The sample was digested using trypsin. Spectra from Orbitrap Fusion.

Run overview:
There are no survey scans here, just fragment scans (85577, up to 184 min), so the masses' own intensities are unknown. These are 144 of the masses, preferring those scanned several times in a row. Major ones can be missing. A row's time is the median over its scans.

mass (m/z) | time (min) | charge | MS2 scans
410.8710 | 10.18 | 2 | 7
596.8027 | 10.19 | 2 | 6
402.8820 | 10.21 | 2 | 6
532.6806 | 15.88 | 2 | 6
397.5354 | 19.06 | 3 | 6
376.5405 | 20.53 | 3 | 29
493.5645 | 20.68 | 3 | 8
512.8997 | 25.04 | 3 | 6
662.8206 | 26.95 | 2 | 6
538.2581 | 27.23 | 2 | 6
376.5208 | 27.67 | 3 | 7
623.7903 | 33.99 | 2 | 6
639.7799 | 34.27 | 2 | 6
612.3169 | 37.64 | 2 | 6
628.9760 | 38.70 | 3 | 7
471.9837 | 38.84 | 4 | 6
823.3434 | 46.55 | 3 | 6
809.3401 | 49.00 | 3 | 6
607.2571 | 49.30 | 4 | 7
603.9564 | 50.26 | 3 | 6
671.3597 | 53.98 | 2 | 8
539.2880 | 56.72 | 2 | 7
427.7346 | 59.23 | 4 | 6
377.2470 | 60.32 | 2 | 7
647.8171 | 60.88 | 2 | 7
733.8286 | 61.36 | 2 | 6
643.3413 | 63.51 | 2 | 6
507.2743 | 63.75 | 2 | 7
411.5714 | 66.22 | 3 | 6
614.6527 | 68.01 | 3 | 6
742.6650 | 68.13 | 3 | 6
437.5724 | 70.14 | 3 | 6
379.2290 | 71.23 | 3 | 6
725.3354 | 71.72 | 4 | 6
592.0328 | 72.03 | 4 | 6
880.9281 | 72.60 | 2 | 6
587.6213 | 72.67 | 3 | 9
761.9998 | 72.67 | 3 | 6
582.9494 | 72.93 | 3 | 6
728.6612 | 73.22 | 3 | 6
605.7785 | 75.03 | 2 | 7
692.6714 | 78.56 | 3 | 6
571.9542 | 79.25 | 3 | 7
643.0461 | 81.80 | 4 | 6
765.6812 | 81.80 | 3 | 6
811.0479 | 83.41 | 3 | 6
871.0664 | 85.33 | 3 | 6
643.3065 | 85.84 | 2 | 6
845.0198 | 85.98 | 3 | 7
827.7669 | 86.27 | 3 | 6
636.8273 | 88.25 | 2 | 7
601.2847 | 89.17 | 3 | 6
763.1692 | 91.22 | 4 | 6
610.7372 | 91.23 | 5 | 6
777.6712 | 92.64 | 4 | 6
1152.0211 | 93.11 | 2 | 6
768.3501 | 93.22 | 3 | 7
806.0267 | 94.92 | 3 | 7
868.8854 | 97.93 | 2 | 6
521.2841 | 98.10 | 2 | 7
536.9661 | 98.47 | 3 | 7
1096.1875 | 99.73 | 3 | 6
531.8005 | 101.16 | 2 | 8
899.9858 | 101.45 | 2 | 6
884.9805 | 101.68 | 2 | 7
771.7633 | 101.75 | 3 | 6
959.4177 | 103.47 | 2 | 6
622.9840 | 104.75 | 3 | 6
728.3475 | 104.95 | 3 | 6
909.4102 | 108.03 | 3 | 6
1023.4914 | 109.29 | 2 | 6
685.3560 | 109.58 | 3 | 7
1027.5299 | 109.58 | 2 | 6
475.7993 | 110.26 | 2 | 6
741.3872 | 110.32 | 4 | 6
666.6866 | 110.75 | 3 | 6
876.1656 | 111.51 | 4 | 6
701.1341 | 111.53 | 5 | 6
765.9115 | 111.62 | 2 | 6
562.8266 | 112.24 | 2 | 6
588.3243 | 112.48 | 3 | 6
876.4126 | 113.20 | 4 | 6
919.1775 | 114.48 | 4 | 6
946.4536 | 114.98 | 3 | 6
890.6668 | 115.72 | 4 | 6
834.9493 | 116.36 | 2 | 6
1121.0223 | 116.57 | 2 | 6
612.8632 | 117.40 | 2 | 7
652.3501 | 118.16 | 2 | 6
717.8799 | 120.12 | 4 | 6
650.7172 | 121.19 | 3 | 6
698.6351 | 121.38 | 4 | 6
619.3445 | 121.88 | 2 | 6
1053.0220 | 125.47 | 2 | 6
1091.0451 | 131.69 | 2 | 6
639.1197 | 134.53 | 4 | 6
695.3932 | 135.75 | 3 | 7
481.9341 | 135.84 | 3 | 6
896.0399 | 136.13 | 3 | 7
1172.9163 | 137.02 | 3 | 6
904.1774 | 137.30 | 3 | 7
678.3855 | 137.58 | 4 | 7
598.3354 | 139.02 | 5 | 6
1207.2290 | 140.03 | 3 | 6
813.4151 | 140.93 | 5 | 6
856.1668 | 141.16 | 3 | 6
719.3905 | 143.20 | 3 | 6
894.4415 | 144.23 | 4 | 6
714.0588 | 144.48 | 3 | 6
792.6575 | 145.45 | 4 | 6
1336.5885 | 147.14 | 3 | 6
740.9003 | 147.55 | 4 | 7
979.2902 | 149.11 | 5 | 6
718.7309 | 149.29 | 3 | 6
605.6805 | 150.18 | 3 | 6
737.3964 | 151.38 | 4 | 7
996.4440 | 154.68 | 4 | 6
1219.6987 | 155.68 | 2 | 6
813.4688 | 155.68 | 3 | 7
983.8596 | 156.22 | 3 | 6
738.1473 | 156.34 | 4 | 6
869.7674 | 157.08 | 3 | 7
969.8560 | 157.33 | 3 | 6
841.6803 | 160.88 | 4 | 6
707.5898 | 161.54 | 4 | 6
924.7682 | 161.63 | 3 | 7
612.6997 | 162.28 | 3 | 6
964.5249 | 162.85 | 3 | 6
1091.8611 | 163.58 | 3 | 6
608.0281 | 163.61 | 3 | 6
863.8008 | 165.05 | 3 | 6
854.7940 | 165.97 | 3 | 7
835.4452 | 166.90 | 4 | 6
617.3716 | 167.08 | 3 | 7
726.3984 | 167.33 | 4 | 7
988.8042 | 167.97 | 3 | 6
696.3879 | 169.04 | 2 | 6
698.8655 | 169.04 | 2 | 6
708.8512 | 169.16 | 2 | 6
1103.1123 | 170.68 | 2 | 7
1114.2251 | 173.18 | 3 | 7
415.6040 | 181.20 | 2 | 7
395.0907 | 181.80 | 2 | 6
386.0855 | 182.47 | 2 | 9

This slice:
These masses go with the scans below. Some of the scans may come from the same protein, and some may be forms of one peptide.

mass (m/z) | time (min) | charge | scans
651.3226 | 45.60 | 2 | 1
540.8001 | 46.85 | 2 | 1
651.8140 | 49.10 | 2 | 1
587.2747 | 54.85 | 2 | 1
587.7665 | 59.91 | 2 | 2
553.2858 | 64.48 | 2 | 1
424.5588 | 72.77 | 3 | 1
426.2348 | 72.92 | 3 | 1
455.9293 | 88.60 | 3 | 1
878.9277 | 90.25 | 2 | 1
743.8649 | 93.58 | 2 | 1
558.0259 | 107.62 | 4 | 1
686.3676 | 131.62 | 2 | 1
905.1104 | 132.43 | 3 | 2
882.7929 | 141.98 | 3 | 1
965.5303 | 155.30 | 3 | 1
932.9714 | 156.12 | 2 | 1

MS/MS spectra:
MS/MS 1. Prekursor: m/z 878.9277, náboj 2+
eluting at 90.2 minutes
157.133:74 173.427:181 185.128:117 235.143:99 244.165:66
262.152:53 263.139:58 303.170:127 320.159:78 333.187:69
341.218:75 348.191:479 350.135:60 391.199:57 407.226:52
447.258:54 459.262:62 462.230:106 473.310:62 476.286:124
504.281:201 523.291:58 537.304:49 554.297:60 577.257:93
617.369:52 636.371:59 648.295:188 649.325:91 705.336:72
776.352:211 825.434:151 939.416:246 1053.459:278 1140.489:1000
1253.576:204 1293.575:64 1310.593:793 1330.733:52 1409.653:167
Proposed peptide: ALYVGISNYQADEASR, probability 99%
Assignments: y2+ 262.152, y3+ 333.187, y4+ 462.230, y5+ 577.257, y6+ 648.295, y7+ 776.352, y8+ 939.416, y9+ 1053.459, y10+ 1140.489, y11+ 1253.576, y12+ 1310.593, y13+ 1409.653, y13++ 705.336, b2+ 185.128, b3+ 348.191, b4+ 447.258, b5+ 504.281, b6+ 617.369, y12-NH3+ 1293.575, a2+ 157.133, a5+ 476.286, internal YV-CO 235.143, internal YV 263.139, internal YVG 320.159

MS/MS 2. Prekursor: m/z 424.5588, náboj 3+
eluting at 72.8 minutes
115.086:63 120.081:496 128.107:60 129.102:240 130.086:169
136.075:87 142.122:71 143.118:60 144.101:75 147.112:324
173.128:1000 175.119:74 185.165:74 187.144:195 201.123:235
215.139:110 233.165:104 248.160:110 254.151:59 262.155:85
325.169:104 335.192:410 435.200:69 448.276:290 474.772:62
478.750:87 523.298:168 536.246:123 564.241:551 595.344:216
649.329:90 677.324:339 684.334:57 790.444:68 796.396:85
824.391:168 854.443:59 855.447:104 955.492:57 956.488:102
Proposed peptide: YRDELFISTK, probability 99%
Assignments: y1+ 147.112, y2+ 248.160, y3+ 335.192, y4+ 448.276, y5+ 595.344, b3+ 435.200, b4+ 564.241, b5+ 677.324, b6+ 824.391, y1-H2O+ 129.102, y1-NH3+ 130.086, a4+ 536.246, a5+ 649.329, a6+ 796.396, internal IS-CO 173.128, internal IS 201.123, immonium F 120.081, immonium Y 136.075

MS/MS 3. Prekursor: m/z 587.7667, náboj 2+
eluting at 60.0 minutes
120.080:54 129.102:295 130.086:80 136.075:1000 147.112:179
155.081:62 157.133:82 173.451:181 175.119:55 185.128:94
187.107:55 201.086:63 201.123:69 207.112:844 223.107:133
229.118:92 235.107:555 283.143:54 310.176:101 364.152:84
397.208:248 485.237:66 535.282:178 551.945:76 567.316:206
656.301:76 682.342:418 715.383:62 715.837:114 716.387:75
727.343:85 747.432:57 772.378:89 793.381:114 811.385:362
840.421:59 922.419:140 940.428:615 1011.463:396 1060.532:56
Proposed peptide: YAEEN(+0.98)GISYK, probability 99%
Assignments: y1+ 147.112, y2+ 310.176, y3+ 397.208, y5+ 567.316, y6+ 682.342, y7+ 811.385, y8+ 940.428, y9+ 1011.463, b2+ 235.107, b3+ 364.152, y1-H2O+ 129.102, y1-NH3+ 130.086, y7-H2O+ 793.381, y8-H2O+ 922.419, a2+ 207.112, internal AE 201.086, internal IS 201.123, immonium Y 136.075

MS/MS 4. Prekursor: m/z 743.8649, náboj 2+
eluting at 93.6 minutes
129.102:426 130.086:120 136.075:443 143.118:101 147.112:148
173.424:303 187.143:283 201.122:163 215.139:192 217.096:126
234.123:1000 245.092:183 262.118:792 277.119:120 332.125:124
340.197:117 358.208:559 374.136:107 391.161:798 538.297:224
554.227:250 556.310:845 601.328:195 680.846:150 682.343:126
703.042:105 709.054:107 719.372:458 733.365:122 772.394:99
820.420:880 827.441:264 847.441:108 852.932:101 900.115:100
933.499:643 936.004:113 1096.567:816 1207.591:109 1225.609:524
Proposed peptide: NFEYITYPTPNK, probability 99%
Assignments: y1+ 147.112, y3+ 358.208, y5+ 556.310, y6+ 719.372, y7+ 820.420, y8+ 933.499, y9+ 1096.567, y10+ 1225.609, b2+ 262.118, b3+ 391.161, b4+ 554.227, y1-H2O+ 129.102, y1-NH3+ 130.086, y3-H2O+ 340.197, y5-H2O+ 538.297, y10-H2O+ 1207.591, b2-NH3+ 245.092, b3-NH3+ 374.136, a2+ 234.123, internal IT-CO 187.143, internal IT 215.139, internal FE 277.119, immonium Y 136.075

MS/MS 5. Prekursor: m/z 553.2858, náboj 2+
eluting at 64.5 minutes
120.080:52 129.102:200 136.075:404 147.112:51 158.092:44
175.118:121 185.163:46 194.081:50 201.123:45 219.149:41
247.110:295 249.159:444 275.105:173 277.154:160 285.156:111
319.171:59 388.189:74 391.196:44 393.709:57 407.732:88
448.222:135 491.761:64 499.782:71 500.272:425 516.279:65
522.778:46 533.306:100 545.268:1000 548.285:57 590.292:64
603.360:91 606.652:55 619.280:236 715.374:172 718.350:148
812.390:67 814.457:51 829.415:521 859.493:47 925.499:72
Proposed peptide: YLNGIPEGSR, probability 95%
Assignments: y1+ 175.118, y3+ 319.171, y5+ 545.268, y7+ 715.374, y8+ 829.415, b2+ 277.154, b3+ 391.196, b4+ 448.222, y1-NH3+ 158.092, y8-NH3+ 812.390, a2+ 249.159, internal LNG 285.156, immonium Y 136.075

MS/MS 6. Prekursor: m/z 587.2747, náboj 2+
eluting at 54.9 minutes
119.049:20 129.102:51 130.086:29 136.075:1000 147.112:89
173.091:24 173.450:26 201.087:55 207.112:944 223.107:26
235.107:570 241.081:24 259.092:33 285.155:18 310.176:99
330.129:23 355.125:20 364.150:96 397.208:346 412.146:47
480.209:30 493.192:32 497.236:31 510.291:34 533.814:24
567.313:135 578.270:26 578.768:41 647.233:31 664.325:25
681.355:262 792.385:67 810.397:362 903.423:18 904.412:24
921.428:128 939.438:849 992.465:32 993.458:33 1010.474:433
Relative to scan 3, this peptide measures about 0.98 Da lighter. Shared peaks include that scan's b2+, b3+, y1+, y2+, y3+ and y5+. Moved by the same mass: that scan's y6+ to 681.355, y7+ to 810.397, y8+ to 939.438, y9+ to 1010.474.
Proposed peptide: YAEENGISYK, probability 99%
Assignments: y1+ 147.112, y2+ 310.176, y3+ 397.208, y4+ 510.291, y5+ 567.313, y6+ 681.355, y7+ 810.397, y8+ 939.438, y9+ 1010.474, b2+ 235.107, b3+ 364.150, b4+ 493.192, y1-H2O+ 129.102, y1-NH3+ 130.086, y6-NH3+ 664.325, y7-H2O+ 792.385, y8-H2O+ 921.428, y9-H2O+ 992.465, y9-NH3+ 993.458, b6-NH3+ 647.233, a2+ 207.112, prec-H2O++ 578.270, internal AE-CO 173.091, internal AE 201.087, internal EE-H2O 241.081, internal EE 259.092, internal NGI 285.155, internal AEE 330.129, immonium Y 136.075

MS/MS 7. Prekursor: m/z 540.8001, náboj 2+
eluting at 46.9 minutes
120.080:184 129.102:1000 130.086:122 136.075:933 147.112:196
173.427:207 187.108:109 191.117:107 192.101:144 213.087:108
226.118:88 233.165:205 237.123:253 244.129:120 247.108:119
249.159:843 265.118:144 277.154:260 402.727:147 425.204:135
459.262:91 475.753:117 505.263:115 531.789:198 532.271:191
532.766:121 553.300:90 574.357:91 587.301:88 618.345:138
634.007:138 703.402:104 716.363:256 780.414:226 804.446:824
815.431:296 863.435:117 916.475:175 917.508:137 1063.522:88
Proposed peptide: YLTEDKLAK, probability 99%
Assignments: y1+ 147.112, y5+ 574.357, y6+ 703.402, y7+ 804.446, y7++ 402.727, y8++ 459.262, b2+ 277.154, b7+ 863.435, y1-H2O+ 129.102, y1-NH3+ 130.086, b8-H2O+ 916.475, a2+ 249.159, prec-H2O++ 531.789, internal DK 244.129, immonium Y 136.075

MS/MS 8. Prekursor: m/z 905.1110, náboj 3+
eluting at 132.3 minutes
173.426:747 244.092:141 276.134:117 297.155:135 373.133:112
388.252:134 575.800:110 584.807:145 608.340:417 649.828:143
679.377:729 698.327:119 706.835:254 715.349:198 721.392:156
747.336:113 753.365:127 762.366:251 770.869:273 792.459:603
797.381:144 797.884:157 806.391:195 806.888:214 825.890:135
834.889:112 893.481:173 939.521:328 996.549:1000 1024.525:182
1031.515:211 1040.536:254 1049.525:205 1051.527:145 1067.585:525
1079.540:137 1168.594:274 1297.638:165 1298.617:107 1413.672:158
Proposed peptide: TN(+0.98)DNVMPILFQEDQAGFLAGYAAVK, probability 40%; else TNDN(+0.98)VMPILFQEDQAGFLAGYAAVK, probability 35%; else TNDNVMPILFQ(+0.98)EDQAGFLAGYAAVK, probability 10%; else TNDNVMPILFQEDQ(+0.98)AGFLAGYAAVK, probability 5%
Assignments for the leading candidate: y4+ 388.252, y6+ 608.340, y7+ 679.377, y8+ 792.459, y9+ 939.521, y10+ 996.549, y11+ 1067.585, y24-H2O++ 1297.638, internal AGF 276.134, internal QED 373.133

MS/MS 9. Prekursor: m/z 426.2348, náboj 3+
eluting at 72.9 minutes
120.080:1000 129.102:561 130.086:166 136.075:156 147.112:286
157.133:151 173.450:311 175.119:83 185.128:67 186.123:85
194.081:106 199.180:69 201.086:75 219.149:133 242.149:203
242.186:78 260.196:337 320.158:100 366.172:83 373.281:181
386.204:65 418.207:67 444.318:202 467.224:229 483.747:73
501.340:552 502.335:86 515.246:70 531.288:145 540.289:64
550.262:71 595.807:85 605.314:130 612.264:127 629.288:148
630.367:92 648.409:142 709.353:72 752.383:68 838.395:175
Proposed peptide: GKAEENFGAILK, probability 99%
Assignments: y1+ 147.112, y2+ 260.196, y3+ 373.281, y4+ 444.318, y5+ 501.340, y6+ 648.409, b2+ 186.123, b4+ 386.204, b5+ 515.246, b6+ 629.288, y1-H2O+ 129.102, y1-NH3+ 130.086, y2-H2O+ 242.186, b3-H2O++ 120.080, b6-NH3+ 612.264, internal AI-CO 157.133, internal AI 185.128, internal AE 201.086, internal GAI 242.149

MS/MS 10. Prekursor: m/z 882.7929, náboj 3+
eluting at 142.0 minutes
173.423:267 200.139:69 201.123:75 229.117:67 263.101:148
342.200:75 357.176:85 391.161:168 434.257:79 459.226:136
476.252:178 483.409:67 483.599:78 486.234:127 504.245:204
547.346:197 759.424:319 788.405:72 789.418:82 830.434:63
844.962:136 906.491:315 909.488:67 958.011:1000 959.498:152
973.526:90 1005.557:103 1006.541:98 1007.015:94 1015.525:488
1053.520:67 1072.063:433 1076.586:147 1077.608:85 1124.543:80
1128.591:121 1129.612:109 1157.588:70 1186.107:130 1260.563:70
Proposed peptide: GAFDLLDPELQENKAVFPDISSLK, probability 99%
Assignments: y4+ 434.257, y5+ 547.346, y7+ 759.424, y8+ 906.491, y9+ 1005.557, y10+ 1076.586, y15++ 844.962, y16++ 909.488, y17++ 958.011, y18++ 1015.525, y19++ 1072.063, y20++ 1128.591, y21++ 1186.107, b4+ 391.161, b5+ 504.245, y18-NH3++ 1007.015, b5-H2O+ 486.234, b10-H2O+ 1053.520, a5+ 476.252, internal KA 200.139, internal IS 201.123, internal DL 229.117, internal FD 263.101, internal DLL 342.200, internal VFPD 459.226

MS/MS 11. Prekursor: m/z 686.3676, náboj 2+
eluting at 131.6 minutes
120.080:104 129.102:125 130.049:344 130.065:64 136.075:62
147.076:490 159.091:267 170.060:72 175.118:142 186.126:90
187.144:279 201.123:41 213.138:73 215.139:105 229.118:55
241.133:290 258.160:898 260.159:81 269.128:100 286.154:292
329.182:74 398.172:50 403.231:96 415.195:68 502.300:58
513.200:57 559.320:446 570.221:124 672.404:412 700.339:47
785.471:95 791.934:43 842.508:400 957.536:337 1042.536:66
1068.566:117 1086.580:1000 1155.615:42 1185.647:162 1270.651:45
Proposed peptide: WVEDGLLGVLDR, probability 99%
Assignments: y1+ 175.118, y3+ 403.231, y4+ 502.300, y5+ 559.320, y6+ 672.404, y8+ 842.508, y9+ 957.536, y10+ 1086.580, y11+ 1185.647, b2+ 286.154, b3+ 415.195, y10-H2O+ 1068.566, a2+ 258.160, internal VE-CO 201.123, internal VE 229.118, immonium W 159.091

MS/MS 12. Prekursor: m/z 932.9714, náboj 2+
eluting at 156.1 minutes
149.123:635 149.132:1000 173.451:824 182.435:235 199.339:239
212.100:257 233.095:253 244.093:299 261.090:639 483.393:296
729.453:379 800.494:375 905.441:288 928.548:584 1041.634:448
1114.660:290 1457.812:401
Proposed peptide: MEFTADELQAIENILK, probability 90%
Assignments: y6+ 729.453, y7+ 800.494, y8+ 928.548, y9+ 1041.634, b2+ 261.090, a2+ 233.095, internal EN 244.093

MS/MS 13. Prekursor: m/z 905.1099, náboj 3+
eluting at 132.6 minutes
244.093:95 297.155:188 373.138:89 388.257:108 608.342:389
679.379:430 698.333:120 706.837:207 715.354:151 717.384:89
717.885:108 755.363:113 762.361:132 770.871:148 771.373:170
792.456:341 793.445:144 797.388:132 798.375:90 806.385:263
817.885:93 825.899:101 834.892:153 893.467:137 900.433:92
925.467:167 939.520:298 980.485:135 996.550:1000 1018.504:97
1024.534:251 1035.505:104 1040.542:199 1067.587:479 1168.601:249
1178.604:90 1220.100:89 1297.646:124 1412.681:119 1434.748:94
Proposed peptide: TNDNVMPILFQ(+0.98)EDQAGFLAGYAAVK, probability 35%; else TN(+0.98)DNVMPILFQEDQAGFLAGYAAVK, probability 20%; else TNDN(+0.98)VMPILFQEDQAGFLAGYAAVK, probability 20%; else TNDNVMPILFQEDQ(+0.98)AGFLAGYAAVK, probability 15%
Assignments for the leading candidate: y4+ 388.257, y6+ 608.342, y7+ 679.379, y8+ 792.456, y9+ 939.520, y10+ 996.550, y11+ 1067.587, y12-NH3+ 1178.604, y24-H2O++ 1297.646, b9-H2O+ 980.485, internal DQ 244.093, internal EDQ 373.138

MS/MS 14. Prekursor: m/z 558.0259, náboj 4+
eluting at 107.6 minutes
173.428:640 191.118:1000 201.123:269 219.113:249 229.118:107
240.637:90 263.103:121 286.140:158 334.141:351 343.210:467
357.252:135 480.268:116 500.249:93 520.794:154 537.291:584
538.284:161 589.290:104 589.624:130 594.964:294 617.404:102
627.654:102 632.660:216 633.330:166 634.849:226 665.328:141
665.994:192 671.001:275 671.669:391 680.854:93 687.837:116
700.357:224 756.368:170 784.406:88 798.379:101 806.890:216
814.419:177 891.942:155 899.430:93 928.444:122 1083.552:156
Proposed peptide: AFDLGITHFDLANNYGHPAR, probability 99%
Assignments: y3+ 343.210, y4+ 480.268, y4++ 240.637, y5+ 537.291, y6+ 700.357, y8+ 928.444, y9++ 500.249, y12++ 687.837, y13++ 756.368, y14++ 806.890, y16++ 891.942, y16+++ 594.964, y17+++ 632.660, y18+++ 671.001, b2+ 219.113, b3+ 334.141, y14-NH3++ 798.379, a2+ 191.118, internal DL-CO 201.123, internal DL 229.118, internal FD 263.103, internal DLG 286.140

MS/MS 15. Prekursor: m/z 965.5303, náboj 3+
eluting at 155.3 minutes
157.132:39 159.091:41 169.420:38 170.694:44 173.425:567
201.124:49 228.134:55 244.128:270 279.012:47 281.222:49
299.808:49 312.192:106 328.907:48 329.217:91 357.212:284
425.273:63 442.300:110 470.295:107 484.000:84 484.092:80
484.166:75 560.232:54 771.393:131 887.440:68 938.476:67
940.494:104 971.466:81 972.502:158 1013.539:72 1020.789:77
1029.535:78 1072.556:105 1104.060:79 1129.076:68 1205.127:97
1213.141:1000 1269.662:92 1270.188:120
Proposed peptide: SGVLLPAISLGLWQNFGLEKPLEEQR, probability 90%
Assignments: y6+ 771.393, y14++ 887.440, y16++ 972.502, y18++ 1072.556, y21++ 1213.141, b3+ 244.128, b4+ 357.212, b5+ 470.295, a4+ 329.217, a5+ 442.300, internal IS 201.124, immonium W 159.091

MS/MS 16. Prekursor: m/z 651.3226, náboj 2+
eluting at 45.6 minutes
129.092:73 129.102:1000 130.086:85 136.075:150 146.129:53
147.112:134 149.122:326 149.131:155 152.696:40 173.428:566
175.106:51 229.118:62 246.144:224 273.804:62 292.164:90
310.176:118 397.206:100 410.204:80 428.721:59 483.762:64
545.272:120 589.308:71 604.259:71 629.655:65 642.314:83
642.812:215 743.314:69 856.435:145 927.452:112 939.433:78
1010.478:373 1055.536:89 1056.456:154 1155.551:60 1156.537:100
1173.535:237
Relative to scan 6, this peptide measures about 128.10 Da heavier. The peaks in common include scan 6's y1+, y2+, y3+, y8+ and y9+.
Proposed peptide: KYAEENGISYK, probability 99%
Assignments: y1+ 147.112, y2+ 310.176, y3+ 397.206, y8+ 939.433, y9+ 1010.478, y10+ 1173.535, b2+ 292.164, y1-H2O+ 129.102, y1-NH3+ 130.086, b5-NH3+ 604.259, prec-H2O++ 642.314, prec-NH3++ 642.812, immonium Y 136.075

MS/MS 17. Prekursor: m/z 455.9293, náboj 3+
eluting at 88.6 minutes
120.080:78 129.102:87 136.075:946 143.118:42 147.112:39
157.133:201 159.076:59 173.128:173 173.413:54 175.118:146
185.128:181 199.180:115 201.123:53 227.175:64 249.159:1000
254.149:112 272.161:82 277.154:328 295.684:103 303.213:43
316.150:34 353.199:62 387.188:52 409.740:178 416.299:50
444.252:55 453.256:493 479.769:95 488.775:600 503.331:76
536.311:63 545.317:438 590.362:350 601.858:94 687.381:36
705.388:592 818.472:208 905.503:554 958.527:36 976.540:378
Proposed peptide: YLIASLDSSLKR, probability 99%
Assignments: y1+ 175.118, y2+ 303.213, y3+ 416.299, y4+ 503.331, y5+ 590.362, y5++ 295.684, y6+ 705.388, y6++ 353.199, y7+ 818.472, y7++ 409.740, y8+ 905.503, y8++ 453.256, y9+ 976.540, y9++ 488.775, y10++ 545.317, y11++ 601.858, b2+ 277.154, y6-H2O+ 687.381, y8-H2O++ 444.252, y9-H2O+ 958.527, y9-H2O++ 479.769, y10-H2O++ 536.311, a2+ 249.159, internal IA-CO 157.133, internal AS 159.076, internal SL-CO 173.128, internal IA 185.128, internal LI-CO 199.180, internal SL 201.123, internal LI 227.175, internal IAS-H2O 254.149, internal IAS 272.161, internal SLD 316.150, internal ASLD 387.188, immonium Y 136.075

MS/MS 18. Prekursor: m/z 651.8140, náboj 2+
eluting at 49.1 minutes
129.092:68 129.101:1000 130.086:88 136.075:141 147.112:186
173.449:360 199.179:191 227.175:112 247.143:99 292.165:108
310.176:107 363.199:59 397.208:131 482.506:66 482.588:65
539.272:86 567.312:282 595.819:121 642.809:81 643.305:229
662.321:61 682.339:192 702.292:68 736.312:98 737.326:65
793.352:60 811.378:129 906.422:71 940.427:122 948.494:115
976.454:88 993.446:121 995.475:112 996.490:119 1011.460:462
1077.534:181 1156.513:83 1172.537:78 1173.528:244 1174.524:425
Relative to scan 16, the neutral mass is about 0.98 Da heavier. Recurring here: that scan's b2+, y1+, y2+ and y3+. Moved by the same mass: scan 16's y8+ to 940.427, y9+ to 1011.460, y10+ to 1174.524.
Proposed peptide: KYAEEN(+0.98)GISYK, probability 99%
Assignments: y1+ 147.112, y2+ 310.176, y3+ 397.208, y5+ 567.312, y6+ 682.339, y7+ 811.378, y8+ 940.427, y9+ 1011.460, y10+ 1174.524, b2+ 292.165, b3+ 363.199, b6+ 736.312, b8+ 906.422, b9+ 993.446, b10+ 1156.513, y1-H2O+ 129.101, y1-NH3+ 130.086, prec-H2O++ 642.809, prec-NH3++ 643.305, immonium Y 136.075

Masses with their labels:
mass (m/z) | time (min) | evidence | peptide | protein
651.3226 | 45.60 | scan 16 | KYAEENGISYK | Basic membrane protein (C0D0E4)
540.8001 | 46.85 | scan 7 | YLTEDKLAK | Oxidoreductase, aldo/keto reductase family protein (C0CTZ2)
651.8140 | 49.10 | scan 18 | KYAEEN(+0.98)GISYK | Basic membrane protein (C0D0E4)
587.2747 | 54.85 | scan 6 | YAEENGISYK | Basic membrane protein (C0D0E4)
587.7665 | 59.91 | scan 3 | YAEEN(+0.98)GISYK | Basic membrane protein (C0D0E4)
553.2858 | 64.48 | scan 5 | YLNGIPEGSR | Oxidoreductase, aldo/keto reductase family protein (C0CTZ2)
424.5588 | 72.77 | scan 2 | YRDELFISTK | Oxidoreductase, aldo/keto reductase family protein (C0CTZ2)
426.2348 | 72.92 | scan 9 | GKAEENFGAILK | Oxidoreductase, aldo/keto reductase family protein (C0CTZ2)
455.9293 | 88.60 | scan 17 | YLIASLDSSLKR | Oxidoreductase, aldo/keto reductase family protein (C0CTZ2)
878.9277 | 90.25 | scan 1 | ALYVGISNYQADEASR | Oxidoreductase, aldo/keto reductase family protein (C0CTZ2)
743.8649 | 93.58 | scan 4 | NFEYITYPTPNK | ABC transporter, solute-binding protein (C0DBF6)
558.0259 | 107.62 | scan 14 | AFDLGITHFDLANNYGHPAR | Oxidoreductase, aldo/keto reductase family protein (C0CTZ2)
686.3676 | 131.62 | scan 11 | WVEDGLLGVLDR | Oxidoreductase, aldo/keto reductase family protein (C0CTZ2)
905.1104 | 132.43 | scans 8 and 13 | TN(+0.98)DNVMPILFQEDQAGFLAGYAAVK (uncertain) | Basic membrane protein (C0D0E4)
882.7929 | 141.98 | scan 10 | GAFDLLDPELQENKAVFPDISSLK | ABC transporter, solute-binding protein (C0DBF6)
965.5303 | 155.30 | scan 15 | SGVLLPAISLGLWQNFGLEKPLEEQR | Oxidoreductase, aldo/keto reductase family protein (C0CTZ2)
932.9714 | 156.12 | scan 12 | MEFTADELQAIENILK | Oxidoreductase, aldo/keto reductase family protein (C0CTZ2)

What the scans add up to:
- Scans 1, 2, 5, 7, 9, 11, 12, 14, 15 and 17: 10 peptides of Oxidoreductase, aldo/keto reductase family protein (CLOSTASPAR_00441, C0CTZ2, [Clostridium] asparagiforme). These scans cover residues 20-45, 51-82, 88-97, 115-126, 162-177, 202-213, 233-242, 254-262 and 314-329 of its 329 residues.
- Scans 3, 6, 8, 13, 16 and 18: 3 peptides of Basic membrane protein (CLOSTASPAR_02730, C0D0E4, [Clostridium] asparagiforme). These scans cover residues 97-107 and 173-197 of its 324 residues.
- Scans 4 and 10: 2 peptides of ABC transporter, solute-binding protein (CLOSTASPAR_06611, C0DBF6, [Clostridium] asparagiforme). These scans cover residues 312-347 of its 374 residues.